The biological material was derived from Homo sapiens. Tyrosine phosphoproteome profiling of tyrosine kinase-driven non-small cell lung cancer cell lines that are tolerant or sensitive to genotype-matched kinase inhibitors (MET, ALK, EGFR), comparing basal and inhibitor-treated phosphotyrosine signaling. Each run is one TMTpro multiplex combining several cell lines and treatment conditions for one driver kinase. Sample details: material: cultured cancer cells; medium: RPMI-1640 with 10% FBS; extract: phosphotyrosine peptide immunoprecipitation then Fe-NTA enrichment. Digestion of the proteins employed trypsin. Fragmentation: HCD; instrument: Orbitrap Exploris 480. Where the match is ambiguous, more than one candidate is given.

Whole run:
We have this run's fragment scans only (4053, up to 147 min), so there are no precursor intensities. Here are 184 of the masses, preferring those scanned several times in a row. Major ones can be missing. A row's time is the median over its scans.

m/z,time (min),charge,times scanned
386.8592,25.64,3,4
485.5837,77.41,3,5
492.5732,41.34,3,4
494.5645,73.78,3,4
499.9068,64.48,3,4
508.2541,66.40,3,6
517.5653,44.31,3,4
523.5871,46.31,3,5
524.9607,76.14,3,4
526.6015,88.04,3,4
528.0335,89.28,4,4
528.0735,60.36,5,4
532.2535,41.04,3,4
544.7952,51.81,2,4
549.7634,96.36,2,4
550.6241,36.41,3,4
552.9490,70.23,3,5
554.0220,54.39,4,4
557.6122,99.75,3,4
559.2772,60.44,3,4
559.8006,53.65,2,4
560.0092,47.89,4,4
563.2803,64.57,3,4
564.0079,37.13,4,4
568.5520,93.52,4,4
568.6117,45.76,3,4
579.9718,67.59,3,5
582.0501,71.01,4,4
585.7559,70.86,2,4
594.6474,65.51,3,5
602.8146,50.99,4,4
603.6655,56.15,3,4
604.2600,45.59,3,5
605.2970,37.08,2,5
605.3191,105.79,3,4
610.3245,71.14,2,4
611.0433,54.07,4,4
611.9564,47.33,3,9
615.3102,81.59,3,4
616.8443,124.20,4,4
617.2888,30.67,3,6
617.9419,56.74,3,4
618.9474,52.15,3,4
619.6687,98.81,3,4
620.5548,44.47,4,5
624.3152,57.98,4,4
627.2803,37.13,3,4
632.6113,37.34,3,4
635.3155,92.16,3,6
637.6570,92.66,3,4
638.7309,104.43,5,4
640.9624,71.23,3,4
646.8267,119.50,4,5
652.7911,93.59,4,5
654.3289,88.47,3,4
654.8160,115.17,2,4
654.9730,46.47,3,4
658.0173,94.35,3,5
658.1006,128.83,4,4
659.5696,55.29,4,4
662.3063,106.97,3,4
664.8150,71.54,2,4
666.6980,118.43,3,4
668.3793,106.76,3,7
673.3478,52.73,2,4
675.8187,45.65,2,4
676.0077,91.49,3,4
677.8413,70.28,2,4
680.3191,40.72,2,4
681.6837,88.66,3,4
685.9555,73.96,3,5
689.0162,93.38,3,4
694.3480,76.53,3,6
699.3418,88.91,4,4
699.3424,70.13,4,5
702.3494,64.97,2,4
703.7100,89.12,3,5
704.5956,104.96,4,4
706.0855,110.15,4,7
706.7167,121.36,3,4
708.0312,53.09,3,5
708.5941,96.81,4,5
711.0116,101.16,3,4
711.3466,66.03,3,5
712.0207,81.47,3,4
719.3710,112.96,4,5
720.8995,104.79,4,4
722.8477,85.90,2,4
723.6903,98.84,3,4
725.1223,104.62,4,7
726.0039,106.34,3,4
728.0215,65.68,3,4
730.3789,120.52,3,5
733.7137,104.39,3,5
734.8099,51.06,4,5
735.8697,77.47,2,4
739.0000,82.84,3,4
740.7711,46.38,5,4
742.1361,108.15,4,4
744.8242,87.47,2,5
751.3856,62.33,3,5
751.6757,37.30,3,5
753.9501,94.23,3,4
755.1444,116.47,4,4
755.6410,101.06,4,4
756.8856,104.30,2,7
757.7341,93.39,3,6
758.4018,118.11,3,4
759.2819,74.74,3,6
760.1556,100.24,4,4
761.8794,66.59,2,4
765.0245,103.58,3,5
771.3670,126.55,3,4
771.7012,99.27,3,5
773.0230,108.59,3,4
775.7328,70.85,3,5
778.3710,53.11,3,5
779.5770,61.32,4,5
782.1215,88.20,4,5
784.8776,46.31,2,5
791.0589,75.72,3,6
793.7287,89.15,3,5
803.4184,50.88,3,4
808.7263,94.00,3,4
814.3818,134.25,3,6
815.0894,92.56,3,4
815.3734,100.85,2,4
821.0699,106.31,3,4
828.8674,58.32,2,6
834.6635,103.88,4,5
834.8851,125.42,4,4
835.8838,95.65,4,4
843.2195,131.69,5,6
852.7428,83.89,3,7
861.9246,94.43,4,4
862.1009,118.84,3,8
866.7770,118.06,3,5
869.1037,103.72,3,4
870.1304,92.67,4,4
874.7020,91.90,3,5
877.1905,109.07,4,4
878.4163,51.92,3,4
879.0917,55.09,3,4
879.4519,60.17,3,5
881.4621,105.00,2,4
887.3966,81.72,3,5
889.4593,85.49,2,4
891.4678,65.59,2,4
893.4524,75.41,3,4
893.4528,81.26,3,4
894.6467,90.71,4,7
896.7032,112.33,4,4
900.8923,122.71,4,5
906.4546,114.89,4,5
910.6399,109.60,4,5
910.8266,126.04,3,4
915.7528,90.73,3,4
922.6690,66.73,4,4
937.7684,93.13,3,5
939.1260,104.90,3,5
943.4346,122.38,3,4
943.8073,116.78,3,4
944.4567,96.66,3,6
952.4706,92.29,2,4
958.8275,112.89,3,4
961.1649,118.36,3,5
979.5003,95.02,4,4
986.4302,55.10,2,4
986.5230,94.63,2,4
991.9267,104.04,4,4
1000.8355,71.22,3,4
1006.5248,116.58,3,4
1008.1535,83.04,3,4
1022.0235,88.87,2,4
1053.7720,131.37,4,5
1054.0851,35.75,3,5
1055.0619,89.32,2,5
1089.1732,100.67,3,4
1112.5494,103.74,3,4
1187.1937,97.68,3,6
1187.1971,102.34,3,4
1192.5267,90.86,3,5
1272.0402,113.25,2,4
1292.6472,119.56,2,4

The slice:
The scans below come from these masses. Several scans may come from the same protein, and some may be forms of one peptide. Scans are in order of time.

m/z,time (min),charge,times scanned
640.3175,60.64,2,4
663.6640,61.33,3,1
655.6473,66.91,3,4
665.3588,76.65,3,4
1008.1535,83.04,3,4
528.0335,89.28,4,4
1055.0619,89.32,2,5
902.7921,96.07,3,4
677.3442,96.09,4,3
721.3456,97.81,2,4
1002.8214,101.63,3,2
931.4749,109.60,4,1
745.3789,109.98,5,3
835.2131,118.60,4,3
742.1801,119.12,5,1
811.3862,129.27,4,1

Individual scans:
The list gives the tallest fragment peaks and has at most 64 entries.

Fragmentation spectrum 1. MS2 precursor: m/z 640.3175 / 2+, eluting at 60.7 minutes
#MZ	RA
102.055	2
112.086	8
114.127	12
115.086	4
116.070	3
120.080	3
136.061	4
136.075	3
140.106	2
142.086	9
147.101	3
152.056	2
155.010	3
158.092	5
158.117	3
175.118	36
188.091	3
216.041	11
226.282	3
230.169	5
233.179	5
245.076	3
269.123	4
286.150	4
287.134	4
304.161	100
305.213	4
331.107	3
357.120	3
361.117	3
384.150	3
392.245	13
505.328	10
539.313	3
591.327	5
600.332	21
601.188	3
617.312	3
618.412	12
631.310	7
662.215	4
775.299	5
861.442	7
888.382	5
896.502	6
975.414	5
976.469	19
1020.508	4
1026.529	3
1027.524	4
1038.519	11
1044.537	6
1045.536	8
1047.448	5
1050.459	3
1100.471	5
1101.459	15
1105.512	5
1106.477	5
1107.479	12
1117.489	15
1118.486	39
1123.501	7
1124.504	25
Top hit: (tmtpro)-SILY(ph)DER
Confidence: high
Marked peaks:
175.118  y(1)
304.161  y(2)
662.215  y(4)
775.299  y(5)
888.382  y(6)
392.245  b(1)
505.328  b(2)
618.412  b(3)
861.442  b(4)
976.469  b(5)
1105.512  b(6)
158.092  y(1)-NH3
286.150  y(2)-H2O
287.134  y(2)-NH3
591.327  precursor-H3PO4(2+)
631.310  precursor-H2O(2+)
245.076  internal-DE
357.120  internal-LY(ph)
601.188  internal-LY(ph)DE
102.055  immonium E
112.086  immonium R-NH3
136.075  immonium Y
216.041  immonium Y(ph)
305.213  whole tag

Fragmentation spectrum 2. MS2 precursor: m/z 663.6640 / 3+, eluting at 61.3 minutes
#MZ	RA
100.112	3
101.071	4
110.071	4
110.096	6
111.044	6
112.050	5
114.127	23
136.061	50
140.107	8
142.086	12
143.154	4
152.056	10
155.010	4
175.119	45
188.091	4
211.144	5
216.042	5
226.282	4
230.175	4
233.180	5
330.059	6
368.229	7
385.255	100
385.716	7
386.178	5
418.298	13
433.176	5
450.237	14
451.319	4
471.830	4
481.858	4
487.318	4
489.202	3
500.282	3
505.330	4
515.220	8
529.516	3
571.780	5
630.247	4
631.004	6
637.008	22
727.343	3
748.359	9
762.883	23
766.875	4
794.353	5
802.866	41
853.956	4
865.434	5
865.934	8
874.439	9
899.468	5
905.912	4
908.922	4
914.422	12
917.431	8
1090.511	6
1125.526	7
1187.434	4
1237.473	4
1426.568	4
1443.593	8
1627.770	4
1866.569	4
Top hit: (tmtpro)-ISY(ph)VQDENRDPIR
Confidence: high
Marked peaks:
175.119  y(1)
385.255  y(3)
500.282  y(4)
385.716  y(6)(2+)
899.468  y(7)
450.237  y(7)(2+)
571.780  y(9)(2+)
418.298  b(1)
505.330  b(2)
748.359  b(3)
1090.511  b(6)
802.866  b(10)(2+)
368.229  y(3)-NH3
1125.526  y(9)-NH3
487.318  b(2)-H2O
794.353  b(10)-NH3(2+)
631.004  precursor-H3PO4(3+)
211.144  internal-PI
386.178  internal-NRD
515.220  internal-DENR
101.071  immonium Q
216.042  immonium Y(ph)

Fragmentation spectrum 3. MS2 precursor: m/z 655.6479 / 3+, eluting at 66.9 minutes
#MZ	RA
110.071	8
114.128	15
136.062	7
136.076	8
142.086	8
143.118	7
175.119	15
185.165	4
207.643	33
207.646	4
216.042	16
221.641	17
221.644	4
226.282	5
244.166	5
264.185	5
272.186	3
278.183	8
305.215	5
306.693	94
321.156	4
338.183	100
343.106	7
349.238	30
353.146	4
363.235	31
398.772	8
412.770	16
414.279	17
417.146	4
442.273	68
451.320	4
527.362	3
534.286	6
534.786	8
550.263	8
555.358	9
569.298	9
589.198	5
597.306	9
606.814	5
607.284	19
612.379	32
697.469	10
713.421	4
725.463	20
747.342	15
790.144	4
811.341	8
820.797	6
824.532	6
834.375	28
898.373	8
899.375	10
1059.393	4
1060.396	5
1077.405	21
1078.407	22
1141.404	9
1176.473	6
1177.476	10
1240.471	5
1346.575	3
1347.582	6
Top hit: (tmtpro)-HIGLVY(ph)SGM(ox)GPDYR
Confidence: high
Marked peaks:
175.119  y(1)
338.183  y(2)
550.263  y(4)
607.284  y(5)
811.341  y(7)
898.373  y(8)
1141.404  y(9)
1240.471  y(10)
442.273  b(1)
221.641  b(1)(2+)
555.358  b(2)
278.183  b(2)(2+)
612.379  b(3)
306.693  b(3)(2+)
725.463  b(4)
363.235  b(4)(2+)
824.532  b(5)
412.770  b(5)(2+)
534.286  b(6)(2+)
321.156  y(2)-NH3
747.342  y(7)-CH4SO
834.375  y(8)-CH4SO
1077.405  y(9)-CH4SO
1176.473  y(10)-CH4SO
1346.575  y(12)-CH4SO
597.306  b(8)-H2O(2+)
414.279  a(1)
527.362  a(2)
697.469  a(4)
343.106  internal-VY(ph)
417.146  internal-M(ox)GPD
110.071  immonium H
136.076  immonium Y
216.042  immonium Y(ph)
305.215  whole tag
534.786  b(6)(2+) 13C
1078.407  y(9)-CH4SO 13C
1347.582  y(12)-CH4SO 13C

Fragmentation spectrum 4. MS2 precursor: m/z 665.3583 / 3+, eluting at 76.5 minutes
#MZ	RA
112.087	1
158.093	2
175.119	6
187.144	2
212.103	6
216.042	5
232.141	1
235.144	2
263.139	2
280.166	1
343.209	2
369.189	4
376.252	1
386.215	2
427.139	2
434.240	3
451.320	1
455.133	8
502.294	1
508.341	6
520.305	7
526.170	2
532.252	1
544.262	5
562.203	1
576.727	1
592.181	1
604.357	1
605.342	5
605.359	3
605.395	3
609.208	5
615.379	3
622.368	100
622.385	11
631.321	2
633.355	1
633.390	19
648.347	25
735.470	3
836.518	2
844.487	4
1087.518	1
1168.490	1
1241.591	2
Top hit: (tmtpro)-AGSLPNY(ph)ATINGK(tmtpro)
Confidence: high
Marked peaks:
451.320  y(1)
508.341  y(2)
622.385  y(3)
735.470  y(4)
836.518  y(5)
376.252  b(1)
520.305  b(3)
633.390  b(4)
844.487  b(6)
1087.518  b(7)
605.359  y(3)-NH3
502.294  b(3)-H2O
615.379  b(4)-H2O
1241.591  b(9)-H2O
605.395  a(4)
455.133  internal-PNY(ph)
526.170  internal-PNY(ph)A
216.042  immonium Y(ph)

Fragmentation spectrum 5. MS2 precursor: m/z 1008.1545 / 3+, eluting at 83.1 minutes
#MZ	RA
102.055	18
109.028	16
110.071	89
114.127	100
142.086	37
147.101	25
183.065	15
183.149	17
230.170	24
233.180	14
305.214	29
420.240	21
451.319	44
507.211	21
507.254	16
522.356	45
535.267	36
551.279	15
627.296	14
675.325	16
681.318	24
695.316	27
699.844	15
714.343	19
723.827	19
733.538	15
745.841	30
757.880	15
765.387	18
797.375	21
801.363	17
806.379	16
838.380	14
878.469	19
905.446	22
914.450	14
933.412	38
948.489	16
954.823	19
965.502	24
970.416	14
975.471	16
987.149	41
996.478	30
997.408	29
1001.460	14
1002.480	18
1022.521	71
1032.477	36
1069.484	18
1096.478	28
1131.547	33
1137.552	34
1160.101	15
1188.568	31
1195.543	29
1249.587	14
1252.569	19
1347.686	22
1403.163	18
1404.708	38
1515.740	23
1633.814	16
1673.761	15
Top hit: (tmtpro)-DDGM(ox)EEVVGHTQGPLDGSLY(ph)AK(tmtpro)
Confidence: high
Marked peaks:
451.319  y(1)
522.356  y(2)
765.387  y(3)
878.469  y(4)
965.502  y(5)
1022.521  y(6)
1137.552  y(7)
1347.686  y(9)
1404.708  y(10)
1633.814  y(12)
914.450  y(14)(2+)
420.240  b(1)
535.267  b(2)
997.408  b(6)
1096.478  b(7)
1195.543  b(8)
1252.569  b(9)
695.316  b(10)(2+)
745.841  b(11)(2+)
838.380  b(13)(2+)
1515.740  y(11)-NH3
757.880  y(11)-H2O(2+)
905.446  y(14)-H2O(2+)
675.325  b(4)-CH4SO
933.412  b(6)-CH4SO
1032.477  b(7)-CH4SO
1131.547  b(8)-CH4SO
1188.568  b(9)-CH4SO
801.363  b(12)-NH3(2+)
1002.480  precursor-NH3(3+)
102.055  immonium E
110.071  immonium H
305.214  whole tag

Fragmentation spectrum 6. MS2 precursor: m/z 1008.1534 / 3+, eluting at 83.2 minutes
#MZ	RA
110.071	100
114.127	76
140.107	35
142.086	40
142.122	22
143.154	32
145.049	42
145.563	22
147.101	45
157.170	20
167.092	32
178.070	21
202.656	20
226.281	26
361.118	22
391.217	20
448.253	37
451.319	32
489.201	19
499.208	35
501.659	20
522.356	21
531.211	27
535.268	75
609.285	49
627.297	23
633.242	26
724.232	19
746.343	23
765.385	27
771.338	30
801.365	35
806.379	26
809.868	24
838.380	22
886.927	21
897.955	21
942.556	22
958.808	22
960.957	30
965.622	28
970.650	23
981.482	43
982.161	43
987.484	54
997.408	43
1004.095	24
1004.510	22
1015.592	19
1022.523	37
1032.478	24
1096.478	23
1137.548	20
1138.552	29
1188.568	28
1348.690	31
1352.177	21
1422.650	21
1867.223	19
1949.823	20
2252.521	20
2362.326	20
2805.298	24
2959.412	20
Same precursor as scan 5 and at about the same time. The peaks in common include that scan's b(6), b(7), b(13)(2+), y(1), y(2), y(3), y(6) and y(7).
Top hit: (tmtpro)-DDGM(ox)EEVVGHTQGPLDGSLY(ph)AK(tmtpro)
Confidence: fairly high
Marked peaks:
451.319  y(1)
522.356  y(2)
765.385  y(3)
1022.523  y(6)
1137.548  y(7)
535.268  b(2)
997.408  b(6)
1096.478  b(7)
809.868  b(12)(2+)
838.380  b(13)(2+)
1004.510  y(6)-H2O
1032.478  b(7)-CH4SO
1188.568  b(9)-CH4SO
110.071  immonium H

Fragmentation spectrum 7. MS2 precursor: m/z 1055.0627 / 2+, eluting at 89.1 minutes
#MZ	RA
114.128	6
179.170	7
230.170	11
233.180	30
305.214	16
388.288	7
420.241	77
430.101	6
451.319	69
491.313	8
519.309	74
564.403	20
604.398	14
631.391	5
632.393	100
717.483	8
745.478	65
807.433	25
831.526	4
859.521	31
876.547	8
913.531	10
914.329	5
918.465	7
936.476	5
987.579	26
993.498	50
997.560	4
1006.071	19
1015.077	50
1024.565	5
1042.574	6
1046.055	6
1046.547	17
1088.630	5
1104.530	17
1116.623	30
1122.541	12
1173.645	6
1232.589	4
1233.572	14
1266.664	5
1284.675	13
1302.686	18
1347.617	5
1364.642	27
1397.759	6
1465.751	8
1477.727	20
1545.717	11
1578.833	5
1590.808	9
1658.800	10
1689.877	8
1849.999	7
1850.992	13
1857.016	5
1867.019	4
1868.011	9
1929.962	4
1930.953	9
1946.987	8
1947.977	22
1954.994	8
Top hit: (tmtpro)-DVIINQEGEY(ph)IK(tmtpro)
Confidence: high
Marked peaks:
451.319  y(1)
564.403  y(2)
807.433  y(3)
936.476  y(4)
993.498  y(5)
1122.541  y(6)
1364.642  y(8)
1477.727  y(9)
1590.808  y(10)
1689.877  y(11)
420.241  b(1)
519.309  b(2)
632.393  b(3)
745.478  b(4)
859.521  b(5)
987.579  b(6)
1116.623  b(7)
1173.645  b(8)
1302.686  b(9)
1545.717  b(10)
1658.800  b(11)
918.465  y(4)-H2O
1104.530  y(6)-H2O
1232.589  y(7)-H2O
1233.572  y(7)-NH3
1347.617  y(8)-NH3
1284.675  b(9)-H2O
491.313  a(2)
604.398  a(3)
717.483  a(4)
831.526  a(5)
1088.630  a(7)
1006.071  precursor-H3PO4(2+)
1046.055  precursor-H2O(2+)
1046.547  precursor-NH3(2+)
430.101  internal-GEY(ph)
305.214  whole tag

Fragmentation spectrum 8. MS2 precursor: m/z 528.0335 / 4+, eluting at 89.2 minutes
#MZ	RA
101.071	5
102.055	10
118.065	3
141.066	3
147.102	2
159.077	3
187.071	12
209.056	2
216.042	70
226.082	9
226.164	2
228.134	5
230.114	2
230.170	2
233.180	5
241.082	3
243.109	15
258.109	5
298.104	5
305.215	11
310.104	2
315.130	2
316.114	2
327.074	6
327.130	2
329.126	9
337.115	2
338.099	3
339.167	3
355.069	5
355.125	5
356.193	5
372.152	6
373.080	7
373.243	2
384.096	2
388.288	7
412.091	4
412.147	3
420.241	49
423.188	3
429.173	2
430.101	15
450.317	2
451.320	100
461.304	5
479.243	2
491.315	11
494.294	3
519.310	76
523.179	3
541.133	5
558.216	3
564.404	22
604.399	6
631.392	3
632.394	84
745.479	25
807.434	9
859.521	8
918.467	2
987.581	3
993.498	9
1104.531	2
The same neutral mass as scan 7, in a different charge state and at about the same time. The peaks in common include scan 7's b(3), b(4), b(5), b(6), y(1), y(2), y(3) and y(5).
Top hit: (tmtpro)-DVIINQEGEY(ph)IK(tmtpro)
Confidence: high
Marked peaks:
451.320  y(1)
226.164  y(1)(2+)
564.404  y(2)
807.434  y(3)
993.498  y(5)
420.241  b(1)
519.310  b(2)
632.394  b(3)
745.479  b(4)
859.521  b(5)
987.581  b(6)
918.467  y(4)-H2O
1104.531  y(6)-H2O
491.315  a(2)
604.399  a(3)
159.077  internal-EG-CO
187.071  internal-EG
228.134  internal-IN
230.114  internal-QE-CO
243.109  internal-NQ
258.109  internal-QE
298.104  internal-EGE-H2O
315.130  internal-QEG
316.114  internal-EGE
355.069  internal-EY(ph)-H2O
356.193  internal-INQ
372.152  internal-NQE
373.080  internal-EY(ph)
412.091  internal-GEY(ph)-H2O
429.173  internal-NQEG
430.101  internal-GEY(ph)
101.071  immonium Q
102.055  immonium E
216.042  immonium Y(ph)
305.215  whole tag

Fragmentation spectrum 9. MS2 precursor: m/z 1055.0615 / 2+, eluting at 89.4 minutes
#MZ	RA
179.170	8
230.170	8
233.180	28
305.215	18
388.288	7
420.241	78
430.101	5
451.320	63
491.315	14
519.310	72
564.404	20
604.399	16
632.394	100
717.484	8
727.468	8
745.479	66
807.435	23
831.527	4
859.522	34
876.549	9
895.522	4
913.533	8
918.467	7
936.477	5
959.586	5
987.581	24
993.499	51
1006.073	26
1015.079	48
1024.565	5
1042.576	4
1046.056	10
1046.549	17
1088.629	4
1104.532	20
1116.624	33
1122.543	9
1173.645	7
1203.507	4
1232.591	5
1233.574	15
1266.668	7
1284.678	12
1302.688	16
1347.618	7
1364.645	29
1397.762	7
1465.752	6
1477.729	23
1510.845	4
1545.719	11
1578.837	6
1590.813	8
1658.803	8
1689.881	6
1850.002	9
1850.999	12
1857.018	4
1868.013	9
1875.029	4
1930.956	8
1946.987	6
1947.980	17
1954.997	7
The same precursor as scan 7 and at about the same time. The peaks in common include scan 7's y(3), y(4), y(5), y(6), y(8), y(9), y(10) and y(11).
Top hit: (tmtpro)-DVIINQEGEY(ph)IK(tmtpro)
Confidence: high
Marked peaks:
451.320  y(1)
564.404  y(2)
807.435  y(3)
936.477  y(4)
993.499  y(5)
1122.543  y(6)
1364.645  y(8)
1477.729  y(9)
1590.813  y(10)
1689.881  y(11)
420.241  b(1)
519.310  b(2)
632.394  b(3)
745.479  b(4)
859.522  b(5)
987.581  b(6)
1116.624  b(7)
1173.645  b(8)
1302.688  b(9)
1545.719  b(10)
1658.803  b(11)
918.467  y(4)-H2O
1104.532  y(6)-H2O
1232.591  y(7)-H2O
1233.574  y(7)-NH3
1347.618  y(8)-NH3
727.468  b(4)-H2O
1284.678  b(9)-H2O
491.315  a(2)
604.399  a(3)
717.484  a(4)
831.527  a(5)
959.586  a(6)
1088.629  a(7)
1006.073  precursor-H3PO4(2+)
1046.056  precursor-H2O(2+)
1046.549  precursor-NH3(2+)
430.101  internal-GEY(ph)
305.215  whole tag

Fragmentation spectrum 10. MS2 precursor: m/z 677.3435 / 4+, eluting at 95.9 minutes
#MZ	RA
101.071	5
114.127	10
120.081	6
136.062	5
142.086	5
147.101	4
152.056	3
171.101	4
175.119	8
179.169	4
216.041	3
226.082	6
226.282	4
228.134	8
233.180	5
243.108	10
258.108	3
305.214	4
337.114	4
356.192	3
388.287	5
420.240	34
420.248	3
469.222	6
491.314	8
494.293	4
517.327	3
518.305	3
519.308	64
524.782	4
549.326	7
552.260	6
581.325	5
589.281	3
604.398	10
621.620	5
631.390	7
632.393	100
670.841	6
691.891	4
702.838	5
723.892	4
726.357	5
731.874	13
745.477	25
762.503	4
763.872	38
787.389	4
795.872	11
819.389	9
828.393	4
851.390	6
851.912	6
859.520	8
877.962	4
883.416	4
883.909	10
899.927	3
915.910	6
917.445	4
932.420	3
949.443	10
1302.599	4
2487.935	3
Relative to scan 7, the neutral mass is about 597.23 Da heavier. Recurring here: scan 7's b(1), b(2), b(3), b(4) and b(5).
Top hit: (tmtpro)-DVIINQEGEY(ph)IK(tmtpro)M(ox)FM(ox)R
Confidence: high
Marked peaks:
175.119  y(1)
469.222  y(3)
524.782  y(5)(2+)
581.325  y(6)(2+)
702.838  y(7)(2+)
795.872  y(9)(2+)
420.240  b(1)
519.308  b(2)
632.393  b(3)
745.477  b(4)
859.520  b(5)
552.260  y(4)-CH4SO
549.326  y(6)-CH4SO(2+)
670.841  y(7)-CH4SO(2+)
763.872  y(9)-CH4SO(2+)
851.390  y(10)-H2O(2+)
915.910  y(11)-NH3(2+)
491.314  a(2)
604.398  a(3)
228.134  internal-IN
243.108  internal-NQ
258.108  internal-QE
356.192  internal-INQ
101.071  immonium Q
120.081  immonium F
216.041  immonium Y(ph)
305.214  whole tag

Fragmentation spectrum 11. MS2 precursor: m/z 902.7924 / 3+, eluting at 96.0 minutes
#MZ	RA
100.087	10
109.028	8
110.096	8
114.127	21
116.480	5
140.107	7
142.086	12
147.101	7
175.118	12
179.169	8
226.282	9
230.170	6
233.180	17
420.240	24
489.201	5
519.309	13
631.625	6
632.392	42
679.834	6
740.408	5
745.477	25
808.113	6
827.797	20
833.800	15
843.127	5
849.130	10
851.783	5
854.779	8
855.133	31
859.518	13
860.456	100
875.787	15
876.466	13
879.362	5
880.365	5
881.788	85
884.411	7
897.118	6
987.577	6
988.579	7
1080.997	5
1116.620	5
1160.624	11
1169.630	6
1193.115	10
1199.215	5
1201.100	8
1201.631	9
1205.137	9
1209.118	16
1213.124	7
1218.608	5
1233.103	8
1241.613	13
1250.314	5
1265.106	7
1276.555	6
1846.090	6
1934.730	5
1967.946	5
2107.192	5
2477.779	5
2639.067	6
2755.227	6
The same neutral mass as scan 10, at another charge and at about the same time. Recurring here: that scan's b(1), b(2), b(3), b(4), b(5) and y(1).
Top hit: (tmtpro)-DVIINQEGEY(ph)IK(tmtpro)M(ox)FM(ox)R
Confidence: high
Marked peaks:
175.118  y(1)
420.240  b(1)
519.309  b(2)
632.392  b(3)
745.477  b(4)
859.518  b(5)
987.577  b(6)
1116.620  b(7)
897.118  precursor-NH3(3+)
988.579  b(6) 13C

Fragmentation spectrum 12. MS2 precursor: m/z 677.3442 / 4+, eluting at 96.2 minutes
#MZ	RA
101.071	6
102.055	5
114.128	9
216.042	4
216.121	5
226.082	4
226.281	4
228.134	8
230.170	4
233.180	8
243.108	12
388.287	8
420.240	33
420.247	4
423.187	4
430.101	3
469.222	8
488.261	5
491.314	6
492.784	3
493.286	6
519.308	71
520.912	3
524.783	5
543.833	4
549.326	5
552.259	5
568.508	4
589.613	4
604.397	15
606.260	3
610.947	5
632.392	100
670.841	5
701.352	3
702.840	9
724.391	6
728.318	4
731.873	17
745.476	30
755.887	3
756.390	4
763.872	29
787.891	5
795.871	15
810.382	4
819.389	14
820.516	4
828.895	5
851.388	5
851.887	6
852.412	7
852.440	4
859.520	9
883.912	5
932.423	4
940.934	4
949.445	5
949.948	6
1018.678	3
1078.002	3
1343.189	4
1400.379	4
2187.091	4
Same precursor as scan 10 and at about the same time. Shared peaks include that scan's b(2), b(3), b(4), b(5), y(3), y(5)(2+), y(7)(2+) and y(9)(2+).
Top hit: (tmtpro)-DVIINQEGEY(ph)IK(tmtpro)M(ox)FM(ox)R
Confidence: high
Marked peaks:
469.222  y(3)
524.783  y(5)(2+)
702.840  y(7)(2+)
795.871  y(9)(2+)
420.240  b(1)
519.308  b(2)
632.392  b(3)
745.476  b(4)
859.520  b(5)
552.259  y(4)-CH4SO
492.784  y(5)-CH4SO(2+)
670.841  y(7)-CH4SO(2+)
763.872  y(9)-CH4SO(2+)
851.388  y(10)-H2O(2+)
491.314  a(2)
604.397  a(3)
228.134  internal-IN
243.108  internal-NQ
430.101  internal-GEY(ph)
101.071  immonium Q
102.055  immonium E
216.042  immonium Y(ph)
851.887  y(10)-H2O(2+) 13C

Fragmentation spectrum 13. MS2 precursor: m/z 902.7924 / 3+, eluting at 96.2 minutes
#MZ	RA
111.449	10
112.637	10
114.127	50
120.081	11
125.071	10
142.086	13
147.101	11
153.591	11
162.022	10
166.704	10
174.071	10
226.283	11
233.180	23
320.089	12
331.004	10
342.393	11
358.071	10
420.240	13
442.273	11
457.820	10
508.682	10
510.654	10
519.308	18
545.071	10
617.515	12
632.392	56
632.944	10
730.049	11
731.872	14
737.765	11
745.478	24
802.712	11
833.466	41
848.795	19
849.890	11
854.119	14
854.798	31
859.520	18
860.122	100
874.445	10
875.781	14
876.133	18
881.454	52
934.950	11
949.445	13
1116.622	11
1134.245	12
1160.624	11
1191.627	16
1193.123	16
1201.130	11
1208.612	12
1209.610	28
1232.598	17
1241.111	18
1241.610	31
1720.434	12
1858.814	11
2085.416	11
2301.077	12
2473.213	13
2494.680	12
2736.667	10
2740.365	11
The same precursor as scan 11 and at about the same time. Recurring here: scan 11's b(1), b(2), b(3), b(4), b(5) and b(7).
Top hit: (tmtpro)-DVIINQEGEY(ph)IK(tmtpro)M(ox)FM(ox)R
Confidence: fairly high
Marked peaks:
420.240  b(1)
519.308  b(2)
632.392  b(3)
745.478  b(4)
859.520  b(5)
1116.622  b(7)
881.454  precursor-CH4SO(3+)
120.081  immonium F

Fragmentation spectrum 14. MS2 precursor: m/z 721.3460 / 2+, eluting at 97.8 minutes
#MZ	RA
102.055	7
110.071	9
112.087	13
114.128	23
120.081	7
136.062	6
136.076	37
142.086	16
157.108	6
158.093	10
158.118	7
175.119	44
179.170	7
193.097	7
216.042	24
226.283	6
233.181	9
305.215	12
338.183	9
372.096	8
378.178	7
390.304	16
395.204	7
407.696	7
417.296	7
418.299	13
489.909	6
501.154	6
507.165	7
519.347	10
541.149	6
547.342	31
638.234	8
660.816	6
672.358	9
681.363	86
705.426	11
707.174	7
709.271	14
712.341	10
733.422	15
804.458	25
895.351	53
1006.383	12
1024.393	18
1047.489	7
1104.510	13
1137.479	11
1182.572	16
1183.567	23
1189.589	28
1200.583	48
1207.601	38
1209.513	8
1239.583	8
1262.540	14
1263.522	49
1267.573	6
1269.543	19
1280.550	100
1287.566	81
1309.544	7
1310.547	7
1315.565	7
Top hit: (tmtpro)-LEWAY(ph)GYR
Confidence: high
Marked peaks:
175.119  y(1)
338.183  y(2)
395.204  y(3)
638.234  y(4)
709.271  y(5)
895.351  y(6)
1024.393  y(7)
418.299  b(1)
547.342  b(2)
733.422  b(3)
804.458  b(4)
1047.489  b(5)
1104.510  b(6)
1267.573  b(7)
157.108  y(1)-H2O
158.093  y(1)-NH3
378.178  y(3)-NH3
1006.383  y(7)-H2O
390.304  a(1)
519.347  a(2)
705.426  a(3)
1239.583  a(7)
672.358  precursor-H3PO4(2+)
712.341  precursor-H2O(2+)
372.096  internal-AY(ph)G
501.154  internal-WAY(ph)
102.055  immonium E
112.087  immonium R-NH3
136.076  immonium Y
216.042  immonium Y(ph)
305.215  whole tag

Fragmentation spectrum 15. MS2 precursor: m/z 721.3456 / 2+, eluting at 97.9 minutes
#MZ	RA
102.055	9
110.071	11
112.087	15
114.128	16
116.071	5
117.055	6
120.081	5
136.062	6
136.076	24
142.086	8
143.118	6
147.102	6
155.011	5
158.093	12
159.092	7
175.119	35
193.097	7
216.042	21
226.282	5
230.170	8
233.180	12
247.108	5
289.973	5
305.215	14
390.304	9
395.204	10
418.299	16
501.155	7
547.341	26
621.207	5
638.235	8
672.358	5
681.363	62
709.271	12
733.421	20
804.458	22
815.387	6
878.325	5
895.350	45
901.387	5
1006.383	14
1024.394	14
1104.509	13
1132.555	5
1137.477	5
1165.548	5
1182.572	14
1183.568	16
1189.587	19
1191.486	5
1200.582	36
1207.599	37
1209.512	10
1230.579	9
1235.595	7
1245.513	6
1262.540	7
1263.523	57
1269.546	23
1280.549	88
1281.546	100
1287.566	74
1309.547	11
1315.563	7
Same precursor as scan 14 and at about the same time. Shared peaks include that scan's b(4), b(6), y(1), y(3), y(4), y(5), y(6) and y(7).
Top hit: (tmtpro)-LEWAY(ph)GYR
Confidence: high
Marked peaks:
175.119  y(1)
395.204  y(3)
638.235  y(4)
709.271  y(5)
895.350  y(6)
1024.394  y(7)
418.299  b(1)
547.341  b(2)
733.421  b(3)
804.458  b(4)
1104.509  b(6)
158.093  y(1)-NH3
621.207  y(4)-NH3
878.325  y(6)-NH3
1006.383  y(7)-H2O
390.304  a(1)
672.358  precursor-H3PO4(2+)
501.155  internal-WAY(ph)
102.055  immonium E
112.087  immonium R-NH3
136.076  immonium Y
159.092  immonium W
216.042  immonium Y(ph)
305.215  whole tag

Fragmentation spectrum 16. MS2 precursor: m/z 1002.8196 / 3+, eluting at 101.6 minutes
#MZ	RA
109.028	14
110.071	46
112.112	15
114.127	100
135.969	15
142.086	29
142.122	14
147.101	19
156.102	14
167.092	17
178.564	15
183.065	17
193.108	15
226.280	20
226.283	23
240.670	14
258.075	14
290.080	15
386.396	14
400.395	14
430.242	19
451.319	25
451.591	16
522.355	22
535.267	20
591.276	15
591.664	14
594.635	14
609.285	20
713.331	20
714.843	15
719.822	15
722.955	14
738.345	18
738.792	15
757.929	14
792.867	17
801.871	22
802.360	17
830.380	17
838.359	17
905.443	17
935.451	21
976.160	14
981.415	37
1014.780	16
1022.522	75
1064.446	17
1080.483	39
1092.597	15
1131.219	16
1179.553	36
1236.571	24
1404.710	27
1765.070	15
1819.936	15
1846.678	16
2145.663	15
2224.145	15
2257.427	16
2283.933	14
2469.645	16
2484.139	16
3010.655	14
Against scan 6, the neutral mass is about 16.00 Da lighter. The peaks in common include scan 6's b(2), y(1), y(2) and y(6). Moved by the same mass, divided by the ion's charge: scan 6's b(6) to 981.415, b(7) to 1080.483, b(12)(2+) to 801.871, b(13)(2+) to 830.380.
Top hit: (tmtpro)-DDGMEEVVGHTQGPLDGSLY(ph)AK(tmtpro)
Confidence: high
Marked peaks:
451.319  y(1)
522.355  y(2)
1022.522  y(6)
1404.710  y(10)
535.267  b(2)
981.415  b(6)
1080.483  b(7)
1179.553  b(8)
1236.571  b(9)
801.871  b(12)(2+)
830.380  b(13)(2+)
935.451  b(15)(2+)
905.443  y(14)-H2O(2+)
792.867  b(12)-H2O(2+)
110.071  immonium H

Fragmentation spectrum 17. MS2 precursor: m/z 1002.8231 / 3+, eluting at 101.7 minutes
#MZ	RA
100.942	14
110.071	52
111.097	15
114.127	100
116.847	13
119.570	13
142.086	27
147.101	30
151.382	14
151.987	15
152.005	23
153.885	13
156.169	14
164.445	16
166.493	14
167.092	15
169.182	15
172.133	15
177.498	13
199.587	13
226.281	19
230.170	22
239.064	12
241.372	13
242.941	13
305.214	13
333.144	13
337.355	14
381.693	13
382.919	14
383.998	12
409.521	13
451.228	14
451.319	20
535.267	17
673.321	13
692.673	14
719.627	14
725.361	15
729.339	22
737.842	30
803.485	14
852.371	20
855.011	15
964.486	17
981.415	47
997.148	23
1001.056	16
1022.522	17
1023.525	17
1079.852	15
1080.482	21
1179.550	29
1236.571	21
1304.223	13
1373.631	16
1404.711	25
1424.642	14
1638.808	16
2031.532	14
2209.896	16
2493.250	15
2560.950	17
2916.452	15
The same precursor as scan 16 and at about the same time. The peaks in common include that scan's b(2), b(6), b(7), b(8), b(9), y(1), y(6) and y(10).
Top hit: (tmtpro)-DDGMEEVVGHTQGPLDGSLY(ph)AK(tmtpro)
Confidence: high
Marked peaks:
451.319  y(1)
1022.522  y(6)
1404.711  y(10)
535.267  b(2)
852.371  b(5)
981.415  b(6)
1080.482  b(7)
1179.550  b(8)
1236.571  b(9)
1373.631  b(10)
737.842  b(11)(2+)
997.148  precursor-NH3(3+)
110.071  immonium H
305.214  whole tag
1023.525  y(6) 13C

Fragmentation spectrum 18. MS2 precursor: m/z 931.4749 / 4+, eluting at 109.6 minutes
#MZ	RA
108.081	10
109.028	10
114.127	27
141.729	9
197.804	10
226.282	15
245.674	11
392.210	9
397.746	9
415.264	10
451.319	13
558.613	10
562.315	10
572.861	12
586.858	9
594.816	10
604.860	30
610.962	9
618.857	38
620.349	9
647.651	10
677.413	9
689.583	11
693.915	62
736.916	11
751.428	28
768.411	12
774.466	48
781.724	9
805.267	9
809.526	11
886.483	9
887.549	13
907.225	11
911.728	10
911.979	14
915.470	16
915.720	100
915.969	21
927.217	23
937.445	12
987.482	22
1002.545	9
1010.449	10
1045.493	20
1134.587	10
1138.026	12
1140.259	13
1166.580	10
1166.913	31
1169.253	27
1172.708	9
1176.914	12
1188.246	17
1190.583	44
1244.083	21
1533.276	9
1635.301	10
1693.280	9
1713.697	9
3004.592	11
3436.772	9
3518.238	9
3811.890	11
Top hit: (tmtpro)-GRPITM(ox)FIPSDVDNY(ph)DDIRTELPPEK(tmtpro)
Confidence: fairly high
Marked peaks:
451.319  y(1)
677.413  y(3)
774.466  y(4)
887.549  y(5)
693.915  y(9)(2+)
751.428  y(10)(2+)
987.482  y(13)(2+)
1244.083  y(18)(2+)
415.264  b(5)(2+)
562.315  b(7)(2+)
618.857  b(8)(2+)
768.411  b(11)(2+)
1172.708  b(8)-CH4SO
915.470  precursor-CH4SO(4+)
927.217  precursor-NH3(4+)

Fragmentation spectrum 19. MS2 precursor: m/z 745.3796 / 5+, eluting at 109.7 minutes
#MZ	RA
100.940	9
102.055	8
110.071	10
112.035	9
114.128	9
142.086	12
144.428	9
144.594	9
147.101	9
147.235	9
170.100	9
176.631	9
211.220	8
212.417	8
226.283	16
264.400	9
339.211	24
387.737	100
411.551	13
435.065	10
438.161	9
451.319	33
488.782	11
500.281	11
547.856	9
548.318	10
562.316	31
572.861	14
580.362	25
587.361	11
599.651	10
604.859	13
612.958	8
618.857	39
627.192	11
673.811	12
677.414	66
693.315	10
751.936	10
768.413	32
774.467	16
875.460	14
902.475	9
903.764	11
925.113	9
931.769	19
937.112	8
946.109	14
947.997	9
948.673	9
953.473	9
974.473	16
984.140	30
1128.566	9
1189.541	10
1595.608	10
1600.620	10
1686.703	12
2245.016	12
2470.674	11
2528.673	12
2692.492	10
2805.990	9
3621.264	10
Same neutral mass as scan 18, in a different charge state and at about the same time. Shared peaks include that scan's b(7)(2+), b(8)(2+), b(11)(2+), y(1), y(3) and y(4).
Top hit: (tmtpro)-GRPITM(ox)FIPSDVDNY(ph)DDIRTELPPEK(tmtpro)
Confidence: fairly high
Marked peaks:
451.319  y(1)
580.362  y(2)
677.414  y(3)
339.211  y(3)(2+)
774.467  y(4)
387.737  y(4)(2+)
488.782  b(6)(2+)
562.316  b(7)(2+)
618.857  b(8)(2+)
768.413  b(11)(2+)
875.460  b(13)(2+)
946.109  b(21)(3+)
500.281  internal-IRTE
102.055  immonium E

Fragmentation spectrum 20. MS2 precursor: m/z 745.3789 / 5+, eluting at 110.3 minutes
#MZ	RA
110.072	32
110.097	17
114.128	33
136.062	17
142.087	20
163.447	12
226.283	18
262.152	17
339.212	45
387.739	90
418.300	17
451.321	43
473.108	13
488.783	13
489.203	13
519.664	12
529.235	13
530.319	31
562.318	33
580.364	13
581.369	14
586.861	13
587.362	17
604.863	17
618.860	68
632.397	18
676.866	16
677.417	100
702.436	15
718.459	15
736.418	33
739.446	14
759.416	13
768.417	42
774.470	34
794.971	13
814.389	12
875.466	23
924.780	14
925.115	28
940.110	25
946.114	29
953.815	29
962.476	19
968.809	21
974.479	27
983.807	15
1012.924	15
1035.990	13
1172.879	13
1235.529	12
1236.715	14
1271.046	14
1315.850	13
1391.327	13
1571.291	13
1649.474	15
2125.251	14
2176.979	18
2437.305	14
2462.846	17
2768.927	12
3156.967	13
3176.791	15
Same precursor as scan 19. Shared peaks include scan 19's b(13)(2+), b(21)(3+), y(1), y(2), y(3), y(3)(2+), y(4) and y(4)(2+).
Top hit: (tmtpro)-GRPITM(ox)FIPSDVDNY(ph)DDIRTELPPEK(tmtpro)
Confidence: fairly high
Alternatives: (tmtpro)-GRPITM(ox)FIPSDVDNYDDIRT(ph)ELPPEK(tmtpro), very low
Too few site-determining ions to place the modification firmly.
Marked peaks for the first candidate:
451.321  y(1)
580.364  y(2)
677.417  y(3)
339.212  y(3)(2+)
774.470  y(4)
387.739  y(4)(2+)
488.783  b(6)(2+)
562.318  b(7)(2+)
1236.715  b(8)
618.860  b(8)(2+)
768.417  b(11)(2+)
875.466  b(13)(2+)
946.114  b(21)(3+)
983.807  b(22)(3+)
1035.990  y(14)-H2O(2+)
759.416  b(11)-H2O(2+)
473.108  internal-DNY(ph)

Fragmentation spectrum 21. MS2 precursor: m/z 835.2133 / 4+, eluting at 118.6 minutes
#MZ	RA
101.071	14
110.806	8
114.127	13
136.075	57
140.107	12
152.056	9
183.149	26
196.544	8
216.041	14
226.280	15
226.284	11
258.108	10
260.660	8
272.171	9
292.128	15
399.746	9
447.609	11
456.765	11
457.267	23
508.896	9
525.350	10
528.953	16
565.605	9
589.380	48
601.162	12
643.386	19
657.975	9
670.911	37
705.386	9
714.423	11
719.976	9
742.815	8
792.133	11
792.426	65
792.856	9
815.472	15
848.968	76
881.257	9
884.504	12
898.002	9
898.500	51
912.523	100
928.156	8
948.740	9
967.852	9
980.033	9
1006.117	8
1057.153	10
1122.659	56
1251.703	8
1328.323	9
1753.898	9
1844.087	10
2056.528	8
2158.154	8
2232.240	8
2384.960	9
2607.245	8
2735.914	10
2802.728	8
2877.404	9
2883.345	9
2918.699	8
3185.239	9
Top hit: (tmtpro)-K(tmtpro)LAQQYY(ph)LVYQEPIPTAQLVQR
Confidence: fairly high
Marked peaks:
643.386  y(5)
714.423  y(6)
815.472  y(7)
912.523  y(8)
456.765  y(8)(2+)
1122.659  y(10)
1251.703  y(11)
525.350  b(4)(2+)
589.380  b(5)(2+)
670.911  b(6)(2+)
792.426  b(7)(2+)
848.968  b(8)(2+)
898.500  b(9)(2+)
980.033  b(10)(2+)
258.108  internal-QE
292.128  internal-QY
101.071  immonium Q
136.075  immonium Y
216.041  immonium Y(ph)

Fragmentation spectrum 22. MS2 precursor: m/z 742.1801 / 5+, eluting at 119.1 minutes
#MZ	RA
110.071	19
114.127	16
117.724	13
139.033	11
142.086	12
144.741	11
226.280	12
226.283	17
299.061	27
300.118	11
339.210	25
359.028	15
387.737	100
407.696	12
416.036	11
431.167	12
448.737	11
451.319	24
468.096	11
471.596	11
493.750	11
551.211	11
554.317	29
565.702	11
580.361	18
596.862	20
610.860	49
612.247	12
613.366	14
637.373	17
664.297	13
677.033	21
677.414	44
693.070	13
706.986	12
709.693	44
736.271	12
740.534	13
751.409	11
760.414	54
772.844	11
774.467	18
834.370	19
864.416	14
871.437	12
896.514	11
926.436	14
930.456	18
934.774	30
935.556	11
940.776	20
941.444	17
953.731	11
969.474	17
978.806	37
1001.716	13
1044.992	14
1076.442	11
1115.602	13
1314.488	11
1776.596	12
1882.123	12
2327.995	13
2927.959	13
Compared with scan 20, this peptide measures about 15.99 Da lighter. Recurring here: scan 20's y(1), y(2), y(3), y(3)(2+), y(4) and y(4)(2+). Moved by the same mass, divided by the ion's charge: scan 20's b(7)(2+) to 554.317, b(8)(2+) to 610.860, b(11)(2+) to 760.414, b(21)(3+) to 940.776.
Top hit: (tmtpro)-GRPITMFIPSDVDNY(ph)DDIRTELPPEK(tmtpro)
Confidence: fairly high
Marked peaks:
451.319  y(1)
580.361  y(2)
677.414  y(3)
339.210  y(3)(2+)
774.467  y(4)
387.737  y(4)(2+)
637.373  y(8)(2+)
930.456  y(12)(2+)
1044.992  y(14)(2+)
554.317  b(7)(2+)
610.860  b(8)(2+)
760.414  b(11)(2+)
940.776  b(21)(3+)
751.409  b(11)-H2O(2+)
300.118  internal-PSD

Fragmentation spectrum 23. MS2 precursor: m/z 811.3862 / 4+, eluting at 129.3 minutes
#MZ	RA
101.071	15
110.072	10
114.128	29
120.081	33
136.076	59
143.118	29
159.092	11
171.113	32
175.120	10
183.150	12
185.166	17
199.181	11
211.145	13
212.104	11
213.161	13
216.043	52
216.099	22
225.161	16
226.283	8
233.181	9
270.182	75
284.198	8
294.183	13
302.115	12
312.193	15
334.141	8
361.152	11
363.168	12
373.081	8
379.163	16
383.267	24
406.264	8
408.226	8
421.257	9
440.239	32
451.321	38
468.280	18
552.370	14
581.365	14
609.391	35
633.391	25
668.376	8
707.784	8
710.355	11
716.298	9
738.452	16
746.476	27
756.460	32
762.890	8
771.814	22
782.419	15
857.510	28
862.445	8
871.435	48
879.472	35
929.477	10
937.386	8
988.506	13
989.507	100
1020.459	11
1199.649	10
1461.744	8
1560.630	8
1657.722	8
Top hit: (tmtpro)-YIM(ox)SNSGDY(ph)EILYWDIPNGC(cam)K(tmtpro)
Confidence: fairly high
Marked peaks:
451.321  y(1)
668.376  y(3)
782.419  y(4)
879.472  y(5)
440.239  y(5)(2+)
468.280  b(1)
581.365  b(2)
929.477  b(5)
1560.630  b(10)
862.445  y(5)-NH3
136.076  immonium Y
159.092  immonium W
216.043  immonium Y(ph)

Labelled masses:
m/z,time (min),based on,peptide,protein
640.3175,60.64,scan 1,(tmtpro)-SILY(ph)DER,PSMA2
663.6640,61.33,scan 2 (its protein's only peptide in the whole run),(tmtpro)-ISY(ph)VQDENRDPIR,INCENP (rests on one peptide)
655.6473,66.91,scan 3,(tmtpro)-HIGLVY(ph)SGM(ox)GPDYR,PSMA2
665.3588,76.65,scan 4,(tmtpro)-AGSLPNY(ph)ATINGK(tmtpro),TNS1
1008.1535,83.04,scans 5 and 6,(tmtpro)-DDGM(ox)EEVVGHTQGPLDGSLY(ph)AK(tmtpro),TNS1
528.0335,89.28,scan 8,(tmtpro)-DVIINQEGEY(ph)IK(tmtpro),EML4
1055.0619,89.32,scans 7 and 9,(tmtpro)-DVIINQEGEY(ph)IK(tmtpro),EML4
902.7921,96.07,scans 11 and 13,(tmtpro)-DVIINQEGEY(ph)IK(tmtpro)M(ox)FM(ox)R,EML4
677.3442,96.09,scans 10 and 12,(tmtpro)-DVIINQEGEY(ph)IK(tmtpro)M(ox)FM(ox)R,EML4
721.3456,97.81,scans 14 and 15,(tmtpro)-LEWAY(ph)GYR,EML4
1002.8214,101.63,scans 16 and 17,(tmtpro)-DDGMEEVVGHTQGPLDGSLY(ph)AK(tmtpro),TNS1
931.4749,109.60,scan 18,(tmtpro)-GRPITM(ox)FIPSDVDNY(ph)DDIRTELPPEK(tmtpro),EML4
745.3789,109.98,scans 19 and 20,(tmtpro)-GRPITM(ox)FIPSDVDNY(ph)DDIRTELPPEK(tmtpro),EML4
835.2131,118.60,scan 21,(tmtpro)-K(tmtpro)LAQQYY(ph)LVYQEPIPTAQLVQR,PSMA2
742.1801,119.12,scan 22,(tmtpro)-GRPITMFIPSDVDNY(ph)DDIRTELPPEK(tmtpro),EML4
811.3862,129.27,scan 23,(tmtpro)-YIM(ox)SNSGDY(ph)EILYWDIPNGC(cam)K(tmtpro),EML4

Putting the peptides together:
- Scans 1, 3 and 21: 3 peptides of Proteasome subunit alpha type-2 (PSMA2, P25787). These scans cover residues 54-60, 71-84 and 92-113 of its 234 residues.
- Scans 4, 5, 6, 16 and 17: 2 peptides of Tensin-1 (TNS1, Q9HBL0). These scans cover residues 472-493 and 1502-1514 of its 1839 residues.
- Scans 7, 8, 9, 10, 11, 12, 13, 14, 15, 18, 19, 20, 22 and 23: 5 peptides of Echinoderm microtubule-associated protein-like 4 (EML4, Q9HC35). These scans cover residues 217-258, 261-268 and 735-755 of its 981 residues.